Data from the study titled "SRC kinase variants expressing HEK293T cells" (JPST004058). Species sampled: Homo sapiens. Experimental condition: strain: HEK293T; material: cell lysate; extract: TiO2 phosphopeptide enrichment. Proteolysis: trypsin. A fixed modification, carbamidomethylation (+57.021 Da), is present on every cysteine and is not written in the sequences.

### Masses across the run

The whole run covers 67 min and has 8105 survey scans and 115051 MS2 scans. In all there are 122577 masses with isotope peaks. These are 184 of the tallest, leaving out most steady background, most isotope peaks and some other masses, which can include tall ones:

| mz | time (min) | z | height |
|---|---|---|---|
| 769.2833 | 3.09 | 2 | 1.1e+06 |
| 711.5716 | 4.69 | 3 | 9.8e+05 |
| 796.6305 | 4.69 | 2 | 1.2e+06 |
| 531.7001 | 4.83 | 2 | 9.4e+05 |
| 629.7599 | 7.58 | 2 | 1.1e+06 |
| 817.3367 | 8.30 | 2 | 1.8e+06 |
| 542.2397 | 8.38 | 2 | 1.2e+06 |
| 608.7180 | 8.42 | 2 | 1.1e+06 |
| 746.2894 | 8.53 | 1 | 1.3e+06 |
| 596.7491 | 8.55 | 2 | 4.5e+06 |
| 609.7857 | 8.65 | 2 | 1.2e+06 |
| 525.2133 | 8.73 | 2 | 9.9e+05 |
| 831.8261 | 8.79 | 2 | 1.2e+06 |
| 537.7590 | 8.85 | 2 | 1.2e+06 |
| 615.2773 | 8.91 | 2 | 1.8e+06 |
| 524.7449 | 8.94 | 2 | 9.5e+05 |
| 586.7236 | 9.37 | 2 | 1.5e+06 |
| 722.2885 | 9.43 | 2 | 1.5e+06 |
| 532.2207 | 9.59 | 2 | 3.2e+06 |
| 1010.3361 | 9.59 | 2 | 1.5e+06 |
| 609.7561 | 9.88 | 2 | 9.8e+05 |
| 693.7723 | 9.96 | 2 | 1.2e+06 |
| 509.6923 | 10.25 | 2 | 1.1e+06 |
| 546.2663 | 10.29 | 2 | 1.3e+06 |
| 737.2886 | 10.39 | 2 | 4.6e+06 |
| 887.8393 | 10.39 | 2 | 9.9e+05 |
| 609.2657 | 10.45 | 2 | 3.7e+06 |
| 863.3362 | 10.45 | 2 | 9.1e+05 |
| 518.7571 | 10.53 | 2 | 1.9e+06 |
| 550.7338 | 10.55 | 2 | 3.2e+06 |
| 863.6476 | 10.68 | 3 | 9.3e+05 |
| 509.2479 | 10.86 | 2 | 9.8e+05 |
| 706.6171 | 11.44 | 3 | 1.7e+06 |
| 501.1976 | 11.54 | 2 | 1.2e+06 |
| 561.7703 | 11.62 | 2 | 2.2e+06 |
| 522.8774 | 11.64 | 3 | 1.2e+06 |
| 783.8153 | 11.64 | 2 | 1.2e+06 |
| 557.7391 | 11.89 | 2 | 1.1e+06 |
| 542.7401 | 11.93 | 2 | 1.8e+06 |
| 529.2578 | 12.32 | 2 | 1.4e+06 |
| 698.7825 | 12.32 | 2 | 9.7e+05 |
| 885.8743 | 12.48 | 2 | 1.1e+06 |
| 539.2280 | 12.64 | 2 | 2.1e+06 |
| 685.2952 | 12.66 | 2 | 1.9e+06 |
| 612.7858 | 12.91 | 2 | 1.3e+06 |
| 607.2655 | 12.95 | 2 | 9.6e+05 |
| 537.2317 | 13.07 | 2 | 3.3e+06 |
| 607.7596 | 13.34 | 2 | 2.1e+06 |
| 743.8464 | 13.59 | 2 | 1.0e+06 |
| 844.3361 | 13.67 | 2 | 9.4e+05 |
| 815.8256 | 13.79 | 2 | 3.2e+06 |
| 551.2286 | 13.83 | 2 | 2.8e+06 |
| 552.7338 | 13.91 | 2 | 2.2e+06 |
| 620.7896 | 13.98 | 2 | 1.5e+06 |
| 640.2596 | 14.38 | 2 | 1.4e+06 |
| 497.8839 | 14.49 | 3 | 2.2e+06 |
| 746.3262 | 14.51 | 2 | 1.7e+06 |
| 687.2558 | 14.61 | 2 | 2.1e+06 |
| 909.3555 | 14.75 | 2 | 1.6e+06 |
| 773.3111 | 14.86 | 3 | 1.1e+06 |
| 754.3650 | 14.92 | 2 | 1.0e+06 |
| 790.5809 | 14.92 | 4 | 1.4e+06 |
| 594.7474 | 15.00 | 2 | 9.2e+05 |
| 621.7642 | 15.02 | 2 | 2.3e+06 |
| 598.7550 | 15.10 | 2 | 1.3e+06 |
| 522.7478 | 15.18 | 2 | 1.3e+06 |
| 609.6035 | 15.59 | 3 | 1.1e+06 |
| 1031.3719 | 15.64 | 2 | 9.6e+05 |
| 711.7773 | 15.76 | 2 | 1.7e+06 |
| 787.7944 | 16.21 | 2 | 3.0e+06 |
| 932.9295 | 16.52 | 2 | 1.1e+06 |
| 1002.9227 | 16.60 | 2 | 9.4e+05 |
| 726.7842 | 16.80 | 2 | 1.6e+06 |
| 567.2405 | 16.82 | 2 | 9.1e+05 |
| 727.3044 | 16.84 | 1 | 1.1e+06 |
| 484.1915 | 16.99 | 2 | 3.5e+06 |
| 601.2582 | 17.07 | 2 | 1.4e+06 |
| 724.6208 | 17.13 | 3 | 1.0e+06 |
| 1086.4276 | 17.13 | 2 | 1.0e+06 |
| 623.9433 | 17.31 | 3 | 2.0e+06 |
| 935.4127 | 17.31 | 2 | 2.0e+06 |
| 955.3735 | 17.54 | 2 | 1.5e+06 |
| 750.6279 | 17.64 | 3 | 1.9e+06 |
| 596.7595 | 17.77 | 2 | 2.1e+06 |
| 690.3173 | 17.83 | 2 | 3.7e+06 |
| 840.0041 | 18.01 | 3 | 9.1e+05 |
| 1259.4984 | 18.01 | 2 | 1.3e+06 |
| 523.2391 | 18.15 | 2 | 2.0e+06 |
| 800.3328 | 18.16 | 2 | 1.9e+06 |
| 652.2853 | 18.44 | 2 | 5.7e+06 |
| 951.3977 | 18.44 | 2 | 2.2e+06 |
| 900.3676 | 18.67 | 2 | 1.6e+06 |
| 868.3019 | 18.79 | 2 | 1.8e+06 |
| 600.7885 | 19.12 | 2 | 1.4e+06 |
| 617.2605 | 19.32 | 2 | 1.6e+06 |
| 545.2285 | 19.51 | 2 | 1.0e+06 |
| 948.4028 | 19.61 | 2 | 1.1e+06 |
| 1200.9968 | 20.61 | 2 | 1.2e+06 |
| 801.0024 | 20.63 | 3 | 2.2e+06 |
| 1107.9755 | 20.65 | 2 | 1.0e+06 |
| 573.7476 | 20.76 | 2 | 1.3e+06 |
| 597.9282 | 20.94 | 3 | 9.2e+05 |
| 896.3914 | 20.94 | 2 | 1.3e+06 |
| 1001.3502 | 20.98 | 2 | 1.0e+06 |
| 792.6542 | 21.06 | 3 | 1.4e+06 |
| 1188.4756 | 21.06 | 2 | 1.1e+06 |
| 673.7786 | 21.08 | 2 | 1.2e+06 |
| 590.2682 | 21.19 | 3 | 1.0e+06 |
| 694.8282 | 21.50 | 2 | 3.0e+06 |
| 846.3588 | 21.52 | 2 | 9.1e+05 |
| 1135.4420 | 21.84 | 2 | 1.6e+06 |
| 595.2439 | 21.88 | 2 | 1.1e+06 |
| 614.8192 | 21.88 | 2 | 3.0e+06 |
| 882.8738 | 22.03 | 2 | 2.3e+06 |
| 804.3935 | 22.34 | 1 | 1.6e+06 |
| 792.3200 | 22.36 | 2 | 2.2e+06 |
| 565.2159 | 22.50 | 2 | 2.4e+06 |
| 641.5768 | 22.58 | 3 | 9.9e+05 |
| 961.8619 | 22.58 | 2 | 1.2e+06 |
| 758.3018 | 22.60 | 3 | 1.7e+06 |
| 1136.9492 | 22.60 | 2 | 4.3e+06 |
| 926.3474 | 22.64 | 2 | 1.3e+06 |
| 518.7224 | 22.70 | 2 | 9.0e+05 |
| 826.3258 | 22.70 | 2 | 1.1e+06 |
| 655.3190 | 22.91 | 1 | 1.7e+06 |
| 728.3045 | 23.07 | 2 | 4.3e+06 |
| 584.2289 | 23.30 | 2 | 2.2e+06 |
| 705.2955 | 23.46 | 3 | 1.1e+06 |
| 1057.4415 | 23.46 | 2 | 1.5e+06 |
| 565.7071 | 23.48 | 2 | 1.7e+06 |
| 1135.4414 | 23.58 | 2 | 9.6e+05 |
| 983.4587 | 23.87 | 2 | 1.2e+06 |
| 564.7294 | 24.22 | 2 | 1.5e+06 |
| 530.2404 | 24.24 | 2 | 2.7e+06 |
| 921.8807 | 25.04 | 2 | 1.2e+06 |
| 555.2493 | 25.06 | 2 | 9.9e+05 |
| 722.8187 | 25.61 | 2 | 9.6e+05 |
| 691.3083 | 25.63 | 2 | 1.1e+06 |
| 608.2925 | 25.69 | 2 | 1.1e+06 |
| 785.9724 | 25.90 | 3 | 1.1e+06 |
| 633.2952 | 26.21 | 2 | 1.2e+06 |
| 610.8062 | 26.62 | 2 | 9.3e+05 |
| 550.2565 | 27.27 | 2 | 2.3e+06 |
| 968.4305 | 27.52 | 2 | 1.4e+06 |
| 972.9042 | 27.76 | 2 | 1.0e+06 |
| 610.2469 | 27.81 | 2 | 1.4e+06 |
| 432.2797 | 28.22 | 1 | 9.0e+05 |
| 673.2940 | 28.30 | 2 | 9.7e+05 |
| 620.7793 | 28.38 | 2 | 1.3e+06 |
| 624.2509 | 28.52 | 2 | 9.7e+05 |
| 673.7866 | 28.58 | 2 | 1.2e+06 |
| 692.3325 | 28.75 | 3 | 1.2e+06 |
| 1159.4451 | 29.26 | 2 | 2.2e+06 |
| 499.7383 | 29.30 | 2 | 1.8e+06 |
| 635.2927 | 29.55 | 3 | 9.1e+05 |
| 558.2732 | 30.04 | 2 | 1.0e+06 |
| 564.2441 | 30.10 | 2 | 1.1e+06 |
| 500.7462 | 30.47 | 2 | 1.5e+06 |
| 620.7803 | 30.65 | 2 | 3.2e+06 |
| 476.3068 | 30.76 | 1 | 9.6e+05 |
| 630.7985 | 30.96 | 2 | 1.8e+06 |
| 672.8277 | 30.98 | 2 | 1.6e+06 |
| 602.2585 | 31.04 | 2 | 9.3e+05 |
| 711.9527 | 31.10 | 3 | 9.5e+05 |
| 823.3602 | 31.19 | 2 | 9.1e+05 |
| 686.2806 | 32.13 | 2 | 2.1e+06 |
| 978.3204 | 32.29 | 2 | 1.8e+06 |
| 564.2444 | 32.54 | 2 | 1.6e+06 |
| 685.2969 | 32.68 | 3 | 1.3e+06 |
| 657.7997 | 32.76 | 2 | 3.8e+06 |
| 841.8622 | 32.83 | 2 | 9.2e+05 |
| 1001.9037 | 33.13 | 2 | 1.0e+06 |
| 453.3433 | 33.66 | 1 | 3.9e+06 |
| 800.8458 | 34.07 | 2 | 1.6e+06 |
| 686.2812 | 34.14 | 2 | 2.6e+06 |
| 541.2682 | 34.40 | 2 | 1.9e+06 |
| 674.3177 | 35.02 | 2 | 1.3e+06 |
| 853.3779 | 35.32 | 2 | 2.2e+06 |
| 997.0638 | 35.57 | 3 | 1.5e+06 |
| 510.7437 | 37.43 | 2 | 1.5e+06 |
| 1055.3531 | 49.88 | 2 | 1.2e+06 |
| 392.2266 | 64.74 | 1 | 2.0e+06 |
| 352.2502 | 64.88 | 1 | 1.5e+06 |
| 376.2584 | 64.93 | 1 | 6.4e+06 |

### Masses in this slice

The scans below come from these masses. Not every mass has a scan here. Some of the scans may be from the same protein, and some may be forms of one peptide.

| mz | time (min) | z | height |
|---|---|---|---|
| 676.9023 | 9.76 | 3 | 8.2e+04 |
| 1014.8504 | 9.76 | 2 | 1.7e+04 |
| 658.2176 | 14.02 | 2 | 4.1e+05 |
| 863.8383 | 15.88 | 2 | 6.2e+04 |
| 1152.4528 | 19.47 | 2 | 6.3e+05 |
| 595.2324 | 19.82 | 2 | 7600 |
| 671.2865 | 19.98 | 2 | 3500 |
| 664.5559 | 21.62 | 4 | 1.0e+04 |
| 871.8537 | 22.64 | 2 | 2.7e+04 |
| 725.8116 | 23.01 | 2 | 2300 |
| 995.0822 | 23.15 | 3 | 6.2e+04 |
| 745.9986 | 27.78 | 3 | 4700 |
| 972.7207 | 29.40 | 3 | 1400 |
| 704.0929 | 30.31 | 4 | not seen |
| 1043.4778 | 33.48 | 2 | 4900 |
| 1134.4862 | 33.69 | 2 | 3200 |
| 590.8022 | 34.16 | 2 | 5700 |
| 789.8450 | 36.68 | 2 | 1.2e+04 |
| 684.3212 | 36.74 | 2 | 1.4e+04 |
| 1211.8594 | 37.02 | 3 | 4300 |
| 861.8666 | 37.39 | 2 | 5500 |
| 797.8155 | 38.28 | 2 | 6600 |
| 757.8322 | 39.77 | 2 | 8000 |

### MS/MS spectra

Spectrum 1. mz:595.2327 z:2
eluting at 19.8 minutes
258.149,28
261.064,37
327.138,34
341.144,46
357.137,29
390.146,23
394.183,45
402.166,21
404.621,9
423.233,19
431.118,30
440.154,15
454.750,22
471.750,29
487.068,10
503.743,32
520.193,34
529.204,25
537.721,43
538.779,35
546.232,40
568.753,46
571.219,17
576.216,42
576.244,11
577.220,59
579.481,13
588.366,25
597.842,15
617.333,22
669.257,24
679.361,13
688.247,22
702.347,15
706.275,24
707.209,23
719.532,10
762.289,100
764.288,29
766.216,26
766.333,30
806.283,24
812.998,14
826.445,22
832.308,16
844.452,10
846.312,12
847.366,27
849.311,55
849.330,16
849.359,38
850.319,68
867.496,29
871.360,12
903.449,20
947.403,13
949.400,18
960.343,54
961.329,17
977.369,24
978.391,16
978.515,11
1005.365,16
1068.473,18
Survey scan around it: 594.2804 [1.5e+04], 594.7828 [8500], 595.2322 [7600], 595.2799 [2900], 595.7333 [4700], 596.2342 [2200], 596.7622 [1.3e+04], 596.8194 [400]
Proposed sequence: DPQSGEWY[+79.9663]K (prob. 99%)
Marked peaks:
y2 390.15
y3 576.22
y5 762.29
y6 849.31
y7 977.37
y8^2 537.72
b3 341.14
y4-17 688.25
y6-17 832.31
y7-17 960.34
y8-17^2 529.20

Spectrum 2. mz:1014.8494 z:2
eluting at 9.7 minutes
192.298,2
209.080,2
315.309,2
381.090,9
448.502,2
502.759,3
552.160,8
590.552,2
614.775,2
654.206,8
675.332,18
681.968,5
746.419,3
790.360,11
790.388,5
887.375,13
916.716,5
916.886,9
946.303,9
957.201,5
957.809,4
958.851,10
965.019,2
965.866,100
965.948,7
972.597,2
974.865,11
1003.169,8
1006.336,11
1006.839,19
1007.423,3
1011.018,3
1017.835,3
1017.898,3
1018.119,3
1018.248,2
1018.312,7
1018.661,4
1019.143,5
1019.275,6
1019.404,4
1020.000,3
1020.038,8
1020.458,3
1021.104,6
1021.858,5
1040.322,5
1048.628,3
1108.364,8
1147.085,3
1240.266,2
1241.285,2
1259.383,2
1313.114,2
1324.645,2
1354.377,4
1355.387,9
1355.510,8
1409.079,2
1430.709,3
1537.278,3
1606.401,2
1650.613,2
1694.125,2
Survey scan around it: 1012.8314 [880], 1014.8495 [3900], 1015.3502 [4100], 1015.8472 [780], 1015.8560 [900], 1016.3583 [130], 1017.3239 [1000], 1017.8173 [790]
Proposed sequence: HY[+79.9663]NGEAY[+79.9663]EDDEHHPR (prob. 90%)
Marked peaks:
y5 675.33
y6 790.36
y14^2 946.30
b2 381.09
b4 552.16
b10 1354.38
y7-18 887.38
parent-98^2 965.87
parent-17^2 1006.34
parent-17^2+i 1006.84

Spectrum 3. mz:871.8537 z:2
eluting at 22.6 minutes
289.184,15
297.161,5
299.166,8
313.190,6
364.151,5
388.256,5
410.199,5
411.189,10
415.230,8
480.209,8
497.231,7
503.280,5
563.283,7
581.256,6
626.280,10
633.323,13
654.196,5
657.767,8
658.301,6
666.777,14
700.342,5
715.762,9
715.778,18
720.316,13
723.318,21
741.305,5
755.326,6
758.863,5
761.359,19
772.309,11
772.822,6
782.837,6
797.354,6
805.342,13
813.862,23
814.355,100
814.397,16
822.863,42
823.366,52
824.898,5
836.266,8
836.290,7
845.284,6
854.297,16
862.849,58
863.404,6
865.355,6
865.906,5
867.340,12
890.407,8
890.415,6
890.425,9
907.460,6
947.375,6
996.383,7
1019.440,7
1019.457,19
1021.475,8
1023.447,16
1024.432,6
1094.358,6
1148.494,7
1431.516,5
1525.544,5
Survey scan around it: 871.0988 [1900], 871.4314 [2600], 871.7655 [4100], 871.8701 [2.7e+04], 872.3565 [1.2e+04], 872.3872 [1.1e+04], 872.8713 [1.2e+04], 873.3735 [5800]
Proposed sequence: QALDS[+79.9663]EEEEEDVAAK (prob. 99%)
Marked peaks:
y3 289.18
y4 388.26
y5 503.28
y7 761.36
y8 890.41
y9 1019.46
y10 1148.49
y12^2 715.76
y13^2 772.31
b3 313.19
b13 1525.54
y12-98^2 666.78
y13-98^2 723.32
b4-18 410.20
b4-17 411.19
b5-98 497.23
b6-98 626.28
b7-98 755.33
b7-17 836.27
b9-17 1094.36
parent-98^2 822.86
parent-18^2 862.85
parent-98^2+i 823.37

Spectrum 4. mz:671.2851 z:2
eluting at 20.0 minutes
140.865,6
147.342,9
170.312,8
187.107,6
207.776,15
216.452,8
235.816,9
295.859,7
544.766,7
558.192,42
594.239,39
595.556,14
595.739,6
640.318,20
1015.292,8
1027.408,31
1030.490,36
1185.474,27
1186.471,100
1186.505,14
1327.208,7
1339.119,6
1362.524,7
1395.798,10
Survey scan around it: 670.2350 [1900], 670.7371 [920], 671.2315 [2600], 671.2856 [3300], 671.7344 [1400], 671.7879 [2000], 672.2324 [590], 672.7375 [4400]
Proposed sequence: GVSAY[+79.9663]SGHYIAH (prob. 75%); else something unlisted (prob. 25%)
Marked peaks:
y5 640.32
y8 1027.41
y10 1185.47
b5 558.19
b11 1186.51

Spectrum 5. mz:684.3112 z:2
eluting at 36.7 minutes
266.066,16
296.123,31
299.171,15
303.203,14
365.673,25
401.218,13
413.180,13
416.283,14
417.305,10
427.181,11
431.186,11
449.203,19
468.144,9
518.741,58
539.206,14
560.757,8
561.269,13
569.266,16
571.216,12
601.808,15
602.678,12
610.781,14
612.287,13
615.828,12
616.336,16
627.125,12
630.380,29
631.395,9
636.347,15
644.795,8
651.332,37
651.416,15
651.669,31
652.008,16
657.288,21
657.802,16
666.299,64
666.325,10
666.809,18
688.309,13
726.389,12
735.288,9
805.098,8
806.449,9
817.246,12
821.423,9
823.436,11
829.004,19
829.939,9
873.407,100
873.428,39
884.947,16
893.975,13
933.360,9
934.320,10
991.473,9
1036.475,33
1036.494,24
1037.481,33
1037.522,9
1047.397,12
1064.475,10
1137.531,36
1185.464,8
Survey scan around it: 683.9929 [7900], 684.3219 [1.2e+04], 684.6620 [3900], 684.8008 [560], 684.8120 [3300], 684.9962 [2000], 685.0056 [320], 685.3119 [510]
Proposed sequence: ETTYY[+79.9663]DVLGVK (prob. 99%)
Marked peaks:
y3 303.20
y4 416.28
y6 630.38
y7 873.41
y8 1036.48
y8^2 518.74
y9 1137.53
y9^2 569.27
y9-17^2 560.76
y10-18^2 610.78
b7-18 934.32
b8-18 1047.40
internal Y[+79.9663]DVL 571.22
y8+i 1037.48

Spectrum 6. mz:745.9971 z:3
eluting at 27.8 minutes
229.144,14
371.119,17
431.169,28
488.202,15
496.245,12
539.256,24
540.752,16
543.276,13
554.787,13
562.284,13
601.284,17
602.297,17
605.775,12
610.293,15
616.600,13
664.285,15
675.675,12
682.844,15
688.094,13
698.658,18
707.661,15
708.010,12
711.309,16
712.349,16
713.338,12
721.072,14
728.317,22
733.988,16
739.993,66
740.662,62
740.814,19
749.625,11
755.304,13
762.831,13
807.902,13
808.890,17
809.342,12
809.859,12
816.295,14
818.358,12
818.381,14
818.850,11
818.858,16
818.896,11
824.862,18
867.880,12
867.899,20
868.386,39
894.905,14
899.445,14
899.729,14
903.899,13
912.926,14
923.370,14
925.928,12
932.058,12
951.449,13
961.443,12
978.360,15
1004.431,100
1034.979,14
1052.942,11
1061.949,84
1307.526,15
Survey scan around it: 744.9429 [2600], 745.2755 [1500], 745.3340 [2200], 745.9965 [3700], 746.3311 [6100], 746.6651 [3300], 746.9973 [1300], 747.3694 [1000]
Proposed sequence: LDSDAVNTIESQSVS[+79.9663]PDHNK (prob. 70%); else LDSDAVNTIESQS[+79.9663]VSPDHNK (prob. 10%); else LDSDAVNTIES[+79.9663]QSVSPDHNK (prob. 5%)
Marked peaks under the best match:
y5 610.29
y11 1307.53
y14^2 818.36
y15^2 867.88
y18^2 1004.43
y19^2 1061.95
b4 431.17
b6 601.28
y10-98^2 540.75
y13-98^2 712.35
y14-18^2 809.34
y15-98^2 818.90
y16-17^2 894.91
y19-18^2 1052.94
parent-98^3 713.34
parent-18^3 739.99
y14^2+i 818.86

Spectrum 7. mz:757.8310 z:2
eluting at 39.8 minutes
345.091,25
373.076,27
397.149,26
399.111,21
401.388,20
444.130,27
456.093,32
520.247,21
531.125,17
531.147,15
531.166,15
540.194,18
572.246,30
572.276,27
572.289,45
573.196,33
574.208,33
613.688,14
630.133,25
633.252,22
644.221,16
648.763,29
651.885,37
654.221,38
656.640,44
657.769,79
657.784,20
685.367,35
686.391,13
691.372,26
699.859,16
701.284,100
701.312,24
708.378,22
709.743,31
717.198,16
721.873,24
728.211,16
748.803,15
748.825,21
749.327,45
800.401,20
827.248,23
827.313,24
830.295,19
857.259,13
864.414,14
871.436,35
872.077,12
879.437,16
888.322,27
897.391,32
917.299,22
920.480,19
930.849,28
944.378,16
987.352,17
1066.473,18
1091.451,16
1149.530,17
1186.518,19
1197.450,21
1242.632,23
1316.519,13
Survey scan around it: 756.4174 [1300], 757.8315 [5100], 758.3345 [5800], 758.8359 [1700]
Proposed sequence: ISEY[+79.9663]AADIFYSR (prob. 99%)
Marked peaks:
y4 572.28
y5 685.37
y6 800.40
y7 871.44
y10^2 657.77
y11^2 701.28
b4 573.20
b5 644.22
b7 830.30
y10-18^2 648.76
parent-18^2 748.83
parent-17^2 749.33
internal SEY[+79.9663]A 531.15

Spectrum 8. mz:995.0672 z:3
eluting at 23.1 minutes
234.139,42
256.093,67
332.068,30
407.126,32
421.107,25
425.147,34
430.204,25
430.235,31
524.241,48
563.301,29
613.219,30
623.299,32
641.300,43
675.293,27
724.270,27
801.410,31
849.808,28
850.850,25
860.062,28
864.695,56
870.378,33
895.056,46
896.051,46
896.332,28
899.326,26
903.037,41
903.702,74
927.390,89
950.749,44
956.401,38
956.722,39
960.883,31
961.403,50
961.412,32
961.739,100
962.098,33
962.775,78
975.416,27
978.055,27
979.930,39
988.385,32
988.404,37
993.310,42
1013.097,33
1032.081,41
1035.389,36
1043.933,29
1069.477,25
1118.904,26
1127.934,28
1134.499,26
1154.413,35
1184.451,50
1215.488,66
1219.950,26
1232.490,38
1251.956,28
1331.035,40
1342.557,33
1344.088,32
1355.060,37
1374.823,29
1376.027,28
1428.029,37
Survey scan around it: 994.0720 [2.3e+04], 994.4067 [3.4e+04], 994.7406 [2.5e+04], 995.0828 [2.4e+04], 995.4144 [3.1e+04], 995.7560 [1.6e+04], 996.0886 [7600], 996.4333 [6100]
Proposed sequence: YCTETSGVHGDSPY[+79.9663]GSGTMDTHSLESK (prob. 45%); else YCTETSGVHGDS[+79.9663]PYGSGTMDTHSLESK (prob. 10%); else something unlisted (prob. 45%)
Marked peaks under the best match:
y5 563.30
y7 801.41
y9^2 524.24
y13^2 675.29
y23^2 1215.49
b3 425.15
b6-18 724.27

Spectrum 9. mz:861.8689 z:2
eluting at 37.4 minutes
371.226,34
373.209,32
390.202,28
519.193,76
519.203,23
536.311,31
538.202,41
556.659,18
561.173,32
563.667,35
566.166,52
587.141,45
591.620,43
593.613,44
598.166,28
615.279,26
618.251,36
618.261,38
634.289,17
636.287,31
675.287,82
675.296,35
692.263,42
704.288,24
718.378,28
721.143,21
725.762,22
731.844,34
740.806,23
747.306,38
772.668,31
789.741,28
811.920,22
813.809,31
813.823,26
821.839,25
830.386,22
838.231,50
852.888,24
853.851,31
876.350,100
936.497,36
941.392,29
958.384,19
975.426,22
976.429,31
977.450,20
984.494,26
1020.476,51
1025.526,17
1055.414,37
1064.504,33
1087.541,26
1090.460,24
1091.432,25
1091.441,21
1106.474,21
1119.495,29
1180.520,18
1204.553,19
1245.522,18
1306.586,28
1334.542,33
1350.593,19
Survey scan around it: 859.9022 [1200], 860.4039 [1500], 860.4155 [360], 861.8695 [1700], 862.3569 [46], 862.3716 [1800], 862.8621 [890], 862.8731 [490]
Proposed sequence: ELFNEDVEEVTY[+79.9663]R (prob. 99%)
Marked peaks:
y3 519.19
y4 618.26
y5 747.31
y6 876.35
y7 975.43
y8 1090.46
y11^2 740.81
b3 390.20
b8 976.43
b10 1204.55
y7-17 958.38
b5-18 615.28

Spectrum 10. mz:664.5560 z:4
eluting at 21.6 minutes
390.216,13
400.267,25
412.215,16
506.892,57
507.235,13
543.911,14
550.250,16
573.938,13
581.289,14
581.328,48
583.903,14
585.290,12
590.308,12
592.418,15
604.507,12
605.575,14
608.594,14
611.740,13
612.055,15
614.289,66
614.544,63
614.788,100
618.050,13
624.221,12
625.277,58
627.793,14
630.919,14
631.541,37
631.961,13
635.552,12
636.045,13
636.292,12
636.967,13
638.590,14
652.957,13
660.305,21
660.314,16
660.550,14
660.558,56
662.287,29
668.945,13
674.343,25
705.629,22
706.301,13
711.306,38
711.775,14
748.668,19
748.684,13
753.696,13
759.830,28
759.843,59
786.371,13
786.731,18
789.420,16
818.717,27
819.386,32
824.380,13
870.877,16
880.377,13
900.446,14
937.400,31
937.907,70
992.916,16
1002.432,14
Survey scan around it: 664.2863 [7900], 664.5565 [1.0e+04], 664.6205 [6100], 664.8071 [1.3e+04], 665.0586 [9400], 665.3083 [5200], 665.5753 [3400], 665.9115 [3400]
Proposed sequence: GGSPIIQEPEEPSEHREESS[+79.9663]PRK (prob. 70%); else GGSPIIQEPEEPSEHREES[+79.9663]SPRK (prob. 15%); else GGSPIIQEPEEPS[+79.9663]EHREESSPRK (prob. 5%)
Marked peaks under the best match:
y3 400.27
y11^2 711.31
y12^2 759.84
y12^3 506.89
y15^2 937.40
y15^3 625.28
y18^3 748.67
y19^3 786.37
y20^3 818.72
y20^4 614.29
y21^4 636.05
b5 412.22
y5-18 636.29
y14-17^2 880.38
y16-18^2 992.92
parent-17^4 660.31
internal PIIQE 581.33
y20^4+i 614.54
parent-17^4+i 660.55
parent-17^4+i 660.56

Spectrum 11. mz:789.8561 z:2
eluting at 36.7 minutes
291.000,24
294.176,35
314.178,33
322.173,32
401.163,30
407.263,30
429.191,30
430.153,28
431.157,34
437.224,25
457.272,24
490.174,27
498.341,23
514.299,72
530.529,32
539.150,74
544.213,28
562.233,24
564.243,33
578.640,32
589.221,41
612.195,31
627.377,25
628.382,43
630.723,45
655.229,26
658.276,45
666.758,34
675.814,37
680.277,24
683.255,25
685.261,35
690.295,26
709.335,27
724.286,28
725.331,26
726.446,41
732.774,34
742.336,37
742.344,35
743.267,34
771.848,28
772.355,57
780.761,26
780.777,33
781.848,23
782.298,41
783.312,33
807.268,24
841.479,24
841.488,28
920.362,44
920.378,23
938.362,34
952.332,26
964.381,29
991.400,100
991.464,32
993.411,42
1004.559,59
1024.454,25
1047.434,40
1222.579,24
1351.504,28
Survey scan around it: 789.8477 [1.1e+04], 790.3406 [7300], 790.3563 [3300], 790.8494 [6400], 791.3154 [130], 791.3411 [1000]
Relative to scan 5, the neutral mass is about 211.09 Da heavier. Shifted by that mass: that scan's y3 to 514.30 (y5 here), y4 to 627.38 (y6 here), y6 to 841.48 (y8 here).
Proposed sequence: ETT[+79.9663]YYDVLGVKPN (prob. 50%); else ET[+79.9663]TYYDVLGVKPN (prob. 10%); else something unlisted (prob. 40%)
Marked peaks under the best match:
y4 457.27
y5 514.30
y6 627.38
y7 726.45
y8 841.48
y9 1004.56
y12^2 725.33
b7 952.33
b9-98 1024.45

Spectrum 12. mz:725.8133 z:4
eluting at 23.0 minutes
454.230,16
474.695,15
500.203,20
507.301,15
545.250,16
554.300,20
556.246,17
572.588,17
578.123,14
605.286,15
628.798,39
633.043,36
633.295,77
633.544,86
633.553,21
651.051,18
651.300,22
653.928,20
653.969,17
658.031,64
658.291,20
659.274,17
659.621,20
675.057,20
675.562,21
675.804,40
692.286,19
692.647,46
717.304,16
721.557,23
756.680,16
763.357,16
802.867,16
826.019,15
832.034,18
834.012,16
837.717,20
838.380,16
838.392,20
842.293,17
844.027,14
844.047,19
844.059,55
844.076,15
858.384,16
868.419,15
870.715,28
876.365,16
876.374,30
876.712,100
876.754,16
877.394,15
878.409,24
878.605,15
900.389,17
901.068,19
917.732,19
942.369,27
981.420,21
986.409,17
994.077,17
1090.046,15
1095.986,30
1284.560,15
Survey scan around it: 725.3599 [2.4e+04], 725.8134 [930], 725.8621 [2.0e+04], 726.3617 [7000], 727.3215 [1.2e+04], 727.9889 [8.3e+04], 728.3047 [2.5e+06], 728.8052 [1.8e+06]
Proposed sequence: DSAPELNVS[+79.9663]SSETEEDKEEAKPDGEK (prob. 25%); else DSAPELNVSS[+79.9663]SETEEDKEEAKPDGEK (prob. 15%); else DS[+79.9663]APELNVSSSETEEDKEEAKPDGEK (prob. 10%); else DSAPELNVSSS[+79.9663]ETEEDKEEAKPDGEK (prob. 5%); else something unlisted (prob. 45%)
Marked peaks under the best match:
y5 545.25
y14^2 802.87
y18^3 692.29
y22^3 844.03
y23^3 876.37
b5 500.20
y15-18^2 858.38
parent-17^4 721.56

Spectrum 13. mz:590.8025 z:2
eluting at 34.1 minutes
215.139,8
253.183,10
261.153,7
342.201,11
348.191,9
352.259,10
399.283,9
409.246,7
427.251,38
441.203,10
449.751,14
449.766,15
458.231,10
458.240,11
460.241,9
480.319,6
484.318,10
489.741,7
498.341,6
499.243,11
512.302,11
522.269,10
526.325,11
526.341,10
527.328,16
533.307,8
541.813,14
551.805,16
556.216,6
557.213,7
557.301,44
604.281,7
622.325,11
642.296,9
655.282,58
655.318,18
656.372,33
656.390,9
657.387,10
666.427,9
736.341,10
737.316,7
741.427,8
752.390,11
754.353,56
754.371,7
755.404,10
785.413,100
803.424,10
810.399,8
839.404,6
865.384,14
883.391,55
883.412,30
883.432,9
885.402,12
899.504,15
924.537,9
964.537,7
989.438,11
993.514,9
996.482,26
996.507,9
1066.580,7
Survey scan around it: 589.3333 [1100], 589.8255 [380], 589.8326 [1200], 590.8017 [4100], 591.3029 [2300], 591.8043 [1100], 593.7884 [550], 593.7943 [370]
Proposed sequence: ALLEVVQS[+79.9663]GGK (prob. 99%)
Marked peaks:
y3 261.15
y5 556.22
y6 655.28
y7 754.35
y8 883.39
y9 996.48
b4 427.25
b5 526.33
y5-98 458.24
y6-98 557.30
y7-98 656.37
y7-18 736.34
y7-17 737.32
y8-98 785.41
y8-18 865.38
y9-98^2 449.75
y9-18^2 489.74
b4-18 409.25
parent-98^2 541.81
internal LEV 342.20

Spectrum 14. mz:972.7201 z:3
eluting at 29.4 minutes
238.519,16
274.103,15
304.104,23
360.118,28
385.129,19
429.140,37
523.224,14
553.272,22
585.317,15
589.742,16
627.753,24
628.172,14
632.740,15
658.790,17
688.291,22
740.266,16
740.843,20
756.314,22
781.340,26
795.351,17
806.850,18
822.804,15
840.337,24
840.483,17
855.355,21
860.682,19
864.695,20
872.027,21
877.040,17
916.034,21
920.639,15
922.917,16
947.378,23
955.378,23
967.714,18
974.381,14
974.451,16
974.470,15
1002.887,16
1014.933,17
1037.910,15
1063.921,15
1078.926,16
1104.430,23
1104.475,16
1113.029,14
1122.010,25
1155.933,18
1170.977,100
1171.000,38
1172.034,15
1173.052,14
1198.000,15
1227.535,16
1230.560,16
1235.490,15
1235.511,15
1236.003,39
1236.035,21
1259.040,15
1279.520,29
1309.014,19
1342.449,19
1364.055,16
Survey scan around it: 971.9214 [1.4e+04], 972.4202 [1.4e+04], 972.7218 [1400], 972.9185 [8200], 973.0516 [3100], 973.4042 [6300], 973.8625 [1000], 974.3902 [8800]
Proposed sequence: [+42.0106]-MEGSEPVAAHQGEEASCSS[+79.9663]WGTGSTNK (prob. 20%); else [+42.0106]-MEGSEPVAAHQGEEASCSSWGTGS[+79.9663]TNK (prob. 15%); else [+42.0106]-MEGSEPVAAHQGEEASCS[+79.9663]SWGTGSTNK (prob. 10%); else [+42.0106]-MEGSEPVAAHQGEEASCSSWGT[+79.9663]GSTNK (prob. 10%); else something unlisted (prob. 45%)
Marked peaks under the best match:
y10 1104.43
y11^2 632.74
y22^2 1170.98
y23^2 1235.51
b3 360.12
y20-18^2 1063.92
y22-98^2 1122.01
b4-18 429.14
b25-98^2 1279.52
internal EGS 274.10
y23^2+i 1236.00

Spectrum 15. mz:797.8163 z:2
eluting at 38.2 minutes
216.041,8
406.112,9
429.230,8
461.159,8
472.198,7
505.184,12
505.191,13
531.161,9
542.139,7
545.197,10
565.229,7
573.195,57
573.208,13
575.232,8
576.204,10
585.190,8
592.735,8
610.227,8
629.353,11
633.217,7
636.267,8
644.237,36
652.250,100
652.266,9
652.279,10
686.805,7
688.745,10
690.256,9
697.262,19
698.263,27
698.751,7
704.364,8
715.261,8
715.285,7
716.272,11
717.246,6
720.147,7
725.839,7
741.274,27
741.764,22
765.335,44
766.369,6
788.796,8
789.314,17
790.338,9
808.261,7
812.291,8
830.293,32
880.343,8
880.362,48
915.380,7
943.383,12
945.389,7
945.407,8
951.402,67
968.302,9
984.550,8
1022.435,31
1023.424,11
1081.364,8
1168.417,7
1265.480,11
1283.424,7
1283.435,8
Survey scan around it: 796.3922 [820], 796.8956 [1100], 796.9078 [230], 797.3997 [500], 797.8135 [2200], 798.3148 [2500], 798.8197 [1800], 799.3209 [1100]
Relative to scan 7, this peptide measures about 79.97 Da heavier. Recurring here: scan 7's b4, b5 and b7. Moved by the same mass, divided by the ion's charge: scan 7's y4 to 652.25, y5 to 765.34, y6 to 880.36, y7 to 951.40, y11^2 to 741.27.
Proposed sequence: ISEY[+79.9663]AADIFY[+79.9663]SR (prob. 99%)
Marked peaks:
y3 505.18
y4 652.25
y5 765.34
y6 880.36
y7 951.40
y8 1022.44
y9 1265.48
y11^2 741.27
b4 573.20
b5 644.24
b6 715.26
b7 830.29
b8 943.38
y10-18^2 688.75
b6-18 697.26
b7-18 812.29
parent-17^2 789.31
Y(ph) immonium 216.04

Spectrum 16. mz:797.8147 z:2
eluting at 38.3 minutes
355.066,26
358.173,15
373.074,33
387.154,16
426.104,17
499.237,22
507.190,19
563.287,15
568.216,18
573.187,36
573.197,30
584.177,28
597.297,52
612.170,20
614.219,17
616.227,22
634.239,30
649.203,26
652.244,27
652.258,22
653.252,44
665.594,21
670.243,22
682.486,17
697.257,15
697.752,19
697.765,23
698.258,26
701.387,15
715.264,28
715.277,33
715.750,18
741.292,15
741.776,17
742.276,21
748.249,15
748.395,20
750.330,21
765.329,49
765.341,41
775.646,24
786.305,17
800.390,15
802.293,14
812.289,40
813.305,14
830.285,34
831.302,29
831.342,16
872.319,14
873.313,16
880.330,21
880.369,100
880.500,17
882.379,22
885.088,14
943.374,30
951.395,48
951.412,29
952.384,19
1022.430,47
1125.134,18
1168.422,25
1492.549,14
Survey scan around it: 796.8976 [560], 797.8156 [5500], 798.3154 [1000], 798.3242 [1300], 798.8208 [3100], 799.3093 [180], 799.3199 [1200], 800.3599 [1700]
The same precursor as scan 15 and at about the same time. Shared peaks include scan 15's b4, b6, b7, b8, y4, y5, y7 and y8.
Proposed sequence: ISEY[+79.9663]AADIFY[+79.9663]SR (prob. 98%)
Marked peaks:
y4 652.24
y5 765.33
y7 951.40
y8 1022.43
y10^2 697.75
b4 573.20
b6 715.26
b7 830.29
b8 943.37
y4-18 634.24
b6-18 697.26
b7-18 812.29
a7 802.29
y10^2+i 698.26

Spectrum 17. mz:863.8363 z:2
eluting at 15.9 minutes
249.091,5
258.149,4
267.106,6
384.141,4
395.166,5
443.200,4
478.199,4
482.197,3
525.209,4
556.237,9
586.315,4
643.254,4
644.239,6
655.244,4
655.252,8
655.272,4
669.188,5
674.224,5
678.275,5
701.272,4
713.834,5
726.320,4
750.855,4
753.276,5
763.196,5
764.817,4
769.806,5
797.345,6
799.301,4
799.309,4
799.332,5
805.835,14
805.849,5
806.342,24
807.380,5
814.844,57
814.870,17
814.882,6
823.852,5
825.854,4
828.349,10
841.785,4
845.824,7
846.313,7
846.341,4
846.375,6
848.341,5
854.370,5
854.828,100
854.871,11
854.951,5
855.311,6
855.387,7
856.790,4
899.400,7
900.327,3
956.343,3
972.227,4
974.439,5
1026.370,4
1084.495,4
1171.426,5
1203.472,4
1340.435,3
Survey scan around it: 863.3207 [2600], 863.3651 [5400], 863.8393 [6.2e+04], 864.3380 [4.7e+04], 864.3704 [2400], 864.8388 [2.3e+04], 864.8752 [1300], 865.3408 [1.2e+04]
Proposed sequence: EHQEMDEGSQS[+79.9663]LEK (prob. 98%)
Marked peaks:
y4 556.24
y7 828.35
y10 1203.47
y13^2 799.31
b2 267.11
b3 395.17
b5 655.25
b8 956.34
b10 1171.43
y2-18 258.15
y5-98 586.32
y9-98 974.44
parent-98^2 814.84
parent-18^2 854.83
parent-17^2 855.31

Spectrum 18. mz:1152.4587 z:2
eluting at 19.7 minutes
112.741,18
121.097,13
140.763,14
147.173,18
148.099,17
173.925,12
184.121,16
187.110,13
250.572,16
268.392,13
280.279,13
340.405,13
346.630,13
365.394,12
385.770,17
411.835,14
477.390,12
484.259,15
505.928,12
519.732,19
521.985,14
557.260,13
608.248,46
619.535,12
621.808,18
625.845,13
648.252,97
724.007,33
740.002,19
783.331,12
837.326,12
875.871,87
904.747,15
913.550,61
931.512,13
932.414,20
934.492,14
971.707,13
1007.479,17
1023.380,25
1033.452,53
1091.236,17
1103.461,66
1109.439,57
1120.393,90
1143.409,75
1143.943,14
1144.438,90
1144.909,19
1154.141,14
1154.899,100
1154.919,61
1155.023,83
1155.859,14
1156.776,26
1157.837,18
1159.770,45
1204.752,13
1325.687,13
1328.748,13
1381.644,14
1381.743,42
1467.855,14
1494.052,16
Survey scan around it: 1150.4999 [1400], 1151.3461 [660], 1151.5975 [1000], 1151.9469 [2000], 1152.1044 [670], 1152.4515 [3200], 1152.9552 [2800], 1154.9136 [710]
Proposed sequence: ESDRCTS[+79.9663]HSETPTVDDEEK picked at isotope +2 (prob. 20%); else ESDRCTSHS[+79.9663]ETPTVDDEEK picked at isotope +2 (prob. 10%); else ES[+79.9663]DRCTSHSETPTVDDEEK picked at isotope +2 (prob. 10%); else something unlisted (prob. 60%)
Marked peaks under the best match:
y8 932.41
y9 1033.45
b5 648.25

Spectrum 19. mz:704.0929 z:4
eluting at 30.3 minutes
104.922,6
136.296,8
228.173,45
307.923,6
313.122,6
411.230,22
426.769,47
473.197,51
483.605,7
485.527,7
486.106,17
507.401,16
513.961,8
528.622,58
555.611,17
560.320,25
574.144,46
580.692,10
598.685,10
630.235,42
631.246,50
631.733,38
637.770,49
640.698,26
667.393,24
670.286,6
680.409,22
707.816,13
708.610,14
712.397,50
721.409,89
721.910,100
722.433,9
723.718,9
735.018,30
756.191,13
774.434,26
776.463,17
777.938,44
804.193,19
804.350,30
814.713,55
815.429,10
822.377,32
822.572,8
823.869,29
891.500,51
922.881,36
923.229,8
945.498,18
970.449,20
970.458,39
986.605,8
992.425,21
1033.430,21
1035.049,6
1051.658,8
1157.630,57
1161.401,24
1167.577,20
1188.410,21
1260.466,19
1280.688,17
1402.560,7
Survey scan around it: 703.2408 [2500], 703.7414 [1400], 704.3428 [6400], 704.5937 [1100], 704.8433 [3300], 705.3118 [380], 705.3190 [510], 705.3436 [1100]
Proposed sequence: VKETTY[+79.9663]Y[+79.9663]DVLGVKPNATQEELKK (prob. 85%); else something unlisted (prob. 15%)
Marked peaks:
y6 774.43
y10 1157.63
y13^2 721.41
y14^2 777.94
b2 228.17
b8^2 580.69
b9^2 630.24
y13-18^2 712.40
y13^2+i 721.91

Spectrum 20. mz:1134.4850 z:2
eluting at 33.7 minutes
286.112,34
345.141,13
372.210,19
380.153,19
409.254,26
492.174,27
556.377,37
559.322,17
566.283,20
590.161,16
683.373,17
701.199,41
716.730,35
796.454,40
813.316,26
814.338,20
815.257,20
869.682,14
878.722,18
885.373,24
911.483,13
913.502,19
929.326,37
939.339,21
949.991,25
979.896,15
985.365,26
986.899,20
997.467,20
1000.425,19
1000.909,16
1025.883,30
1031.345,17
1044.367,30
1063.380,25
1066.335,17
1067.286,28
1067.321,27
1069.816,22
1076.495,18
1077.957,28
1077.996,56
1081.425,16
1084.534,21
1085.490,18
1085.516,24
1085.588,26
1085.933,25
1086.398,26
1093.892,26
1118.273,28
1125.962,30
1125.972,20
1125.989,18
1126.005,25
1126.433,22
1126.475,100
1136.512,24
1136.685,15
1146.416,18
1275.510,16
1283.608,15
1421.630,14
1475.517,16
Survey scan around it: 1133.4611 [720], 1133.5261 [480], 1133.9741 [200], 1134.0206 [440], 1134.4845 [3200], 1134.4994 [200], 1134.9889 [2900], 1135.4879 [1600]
Proposed sequence: QLALEQLDEQDGDAEQS[+79.9663]NGK (prob. 85%); else something unlisted (prob. 15%)
Marked peaks:
y7 813.32
y9 985.37
b6 683.37
b7 796.45
b8 911.48
b11 1283.61
parent-98^2 1085.49
parent-17^2 1125.97

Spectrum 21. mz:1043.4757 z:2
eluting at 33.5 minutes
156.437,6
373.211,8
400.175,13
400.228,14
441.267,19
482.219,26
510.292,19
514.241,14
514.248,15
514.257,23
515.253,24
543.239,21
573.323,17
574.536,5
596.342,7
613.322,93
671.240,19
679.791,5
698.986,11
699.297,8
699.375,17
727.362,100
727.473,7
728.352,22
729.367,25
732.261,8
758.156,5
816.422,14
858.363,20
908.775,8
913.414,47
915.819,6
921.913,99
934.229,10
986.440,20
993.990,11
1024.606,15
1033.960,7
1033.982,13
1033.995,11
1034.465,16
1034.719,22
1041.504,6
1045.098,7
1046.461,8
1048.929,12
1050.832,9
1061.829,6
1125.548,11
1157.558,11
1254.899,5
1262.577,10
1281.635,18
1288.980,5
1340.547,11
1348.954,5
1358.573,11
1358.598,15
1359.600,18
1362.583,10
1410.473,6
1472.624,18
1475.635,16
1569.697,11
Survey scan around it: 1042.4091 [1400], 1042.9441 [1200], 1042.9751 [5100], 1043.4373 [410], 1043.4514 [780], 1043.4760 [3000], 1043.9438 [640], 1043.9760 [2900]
Proposed sequence: not identified

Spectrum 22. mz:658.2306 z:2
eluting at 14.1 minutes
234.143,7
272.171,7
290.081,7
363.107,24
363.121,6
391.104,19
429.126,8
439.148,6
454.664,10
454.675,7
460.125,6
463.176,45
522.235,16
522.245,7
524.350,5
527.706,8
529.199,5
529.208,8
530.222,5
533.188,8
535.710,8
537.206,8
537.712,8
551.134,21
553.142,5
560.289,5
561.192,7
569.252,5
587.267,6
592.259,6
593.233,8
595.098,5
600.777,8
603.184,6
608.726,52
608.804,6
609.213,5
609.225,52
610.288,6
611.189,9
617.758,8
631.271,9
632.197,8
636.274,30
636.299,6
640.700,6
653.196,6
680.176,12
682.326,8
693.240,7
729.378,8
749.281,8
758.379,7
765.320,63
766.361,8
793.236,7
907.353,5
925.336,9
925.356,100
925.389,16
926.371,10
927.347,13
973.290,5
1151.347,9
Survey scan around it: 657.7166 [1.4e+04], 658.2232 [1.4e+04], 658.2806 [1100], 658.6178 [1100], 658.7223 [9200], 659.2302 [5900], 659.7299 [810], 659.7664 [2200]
Proposed sequence: Y[+79.9663]FCENCQSK (prob. 99%)
Marked peaks:
y2 234.14
y4 522.24
y5 636.27
y6 765.32
y7 925.36
y7^2 463.18
b2 391.10
b3 551.13
b4 680.18
y7-18 907.35
y7-17^2 454.66
y8-18^2 527.71
b8-18 1151.35
a2 363.11
internal CE 290.08

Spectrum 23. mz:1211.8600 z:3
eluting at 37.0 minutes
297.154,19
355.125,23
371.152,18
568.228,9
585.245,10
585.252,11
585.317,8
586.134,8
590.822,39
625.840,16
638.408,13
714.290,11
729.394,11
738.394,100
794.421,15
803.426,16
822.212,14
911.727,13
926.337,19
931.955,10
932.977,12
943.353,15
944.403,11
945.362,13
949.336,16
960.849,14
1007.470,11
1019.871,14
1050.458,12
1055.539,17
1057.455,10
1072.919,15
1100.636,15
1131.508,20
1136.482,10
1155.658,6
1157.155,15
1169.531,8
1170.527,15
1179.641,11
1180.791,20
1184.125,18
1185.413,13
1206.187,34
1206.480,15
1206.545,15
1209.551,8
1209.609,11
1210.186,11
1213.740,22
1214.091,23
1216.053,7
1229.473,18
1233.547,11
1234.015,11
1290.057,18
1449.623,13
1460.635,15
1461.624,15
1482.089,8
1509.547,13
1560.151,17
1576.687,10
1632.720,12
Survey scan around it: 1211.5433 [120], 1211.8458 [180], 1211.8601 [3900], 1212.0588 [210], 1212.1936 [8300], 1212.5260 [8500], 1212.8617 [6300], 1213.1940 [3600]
Proposed sequence: [+42.0106]-AEQDVENDLLDY[+79.9663]DEEEEPQAPQESTPAPPKK (prob. 90%)
Marked peaks:
y11 1179.64
y12^2 625.84
y14^2 738.39
y17^2 931.96
y25^2 1460.64
b3 371.15
b5 585.25
b6 714.29
b8 943.35
b10 1169.53
y14-18^2 729.39
b5-17 568.23
b8-17 926.34
parent-17^3 1206.19
internal PQA 297.15

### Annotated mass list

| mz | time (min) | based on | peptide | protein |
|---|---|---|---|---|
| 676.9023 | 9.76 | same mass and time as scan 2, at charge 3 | HY[+79.9663]NGEAY[+79.9663]EDDEHHPR | DNAJA1 |
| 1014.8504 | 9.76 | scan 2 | HY[+79.9663]NGEAY[+79.9663]EDDEHHPR | DNAJA1 |
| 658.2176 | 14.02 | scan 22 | Y[+79.9663]FCENCQSK | USP48 |
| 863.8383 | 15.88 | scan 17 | EHQEMDEGSQS[+79.9663]LEK | AHCTF1 |
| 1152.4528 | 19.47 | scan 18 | ESDRCTS[+79.9663]HSETPTVDDEEK picked at isotope +2 (only a guess) | SVIL, if the peptide is right |
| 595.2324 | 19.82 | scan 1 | DPQSGEWY[+79.9663]K | USP48 |
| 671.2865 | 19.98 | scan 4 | GVSAY[+79.9663]SGHYIAH (uncertain) | USP48, if the peptide is right |
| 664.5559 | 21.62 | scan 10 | GGSPIIQEPEEPSEHREESS[+79.9663]PRK (site uncertain) | ANK2 |
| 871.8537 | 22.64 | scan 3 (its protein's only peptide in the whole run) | QALDS[+79.9663]EEEEEDVAAK | RETREG2 (rests on one peptide) |
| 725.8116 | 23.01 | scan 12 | DSAPELNVS[+79.9663]SSETEEDKEEAKPDGEK (only a guess) | USP48, if the peptide is right |
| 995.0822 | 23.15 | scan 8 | YCTETSGVHGDSPY[+79.9663]GSGTMDTHSLESK (only a guess) | SVIL, if the peptide is right |
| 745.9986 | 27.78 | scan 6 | LDSDAVNTIESQSVS[+79.9663]PDHNK (site uncertain) | TRIT1 |
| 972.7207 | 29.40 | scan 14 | [+42.0106]-MEGSEPVAAHQGEEASCSS[+79.9663]WGTGSTNK (only a guess) | UBA6, if the peptide is right |
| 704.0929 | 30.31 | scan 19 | VKETTY[+79.9663]Y[+79.9663]DVLGVKPNATQEELKK | DNAJA1 |
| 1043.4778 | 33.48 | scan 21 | unknown | - |
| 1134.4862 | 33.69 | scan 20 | QLALEQLDEQDGDAEQS[+79.9663]NGK | USP48 |
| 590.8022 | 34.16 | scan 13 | ALLEVVQS[+79.9663]GGK | PSMA7 (or a close relative) |
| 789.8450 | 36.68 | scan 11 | ETT[+79.9663]YYDVLGVKPN (uncertain) | DNAJA1, if the peptide is right |
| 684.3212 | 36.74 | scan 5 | ETTYY[+79.9663]DVLGVK | DNAJA1 |
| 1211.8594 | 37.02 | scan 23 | [+42.0106]-AEQDVENDLLDY[+79.9663]DEEEEPQAPQESTPAPPKK | DDX39A |
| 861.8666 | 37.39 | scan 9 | ELFNEDVEEVTY[+79.9663]R | NARF |
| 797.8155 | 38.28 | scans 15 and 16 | ISEY[+79.9663]AADIFY[+79.9663]SR | USP48 |
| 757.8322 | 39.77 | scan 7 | ISEY[+79.9663]AADIFYSR | USP48 |

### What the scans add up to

- Scans 1, 7, 15, 16, 20 and 22: 4 peptides of Ubiquitin carboxyl-terminal hydrolase 48 (USP48, Q86UV5). These scans cover residues 268-276, 360-368, 530-541 and 604-623 of its 1035 residues. Scans 4 and 12 may belong here too.
- Scans 2, 5 and 19: 3 peptides of DnaJ homolog subfamily A member 1 (DNAJA1, P31689). These scans cover residues 2-24 and 375-389 of its 397 residues. Scan 11 may belong here too.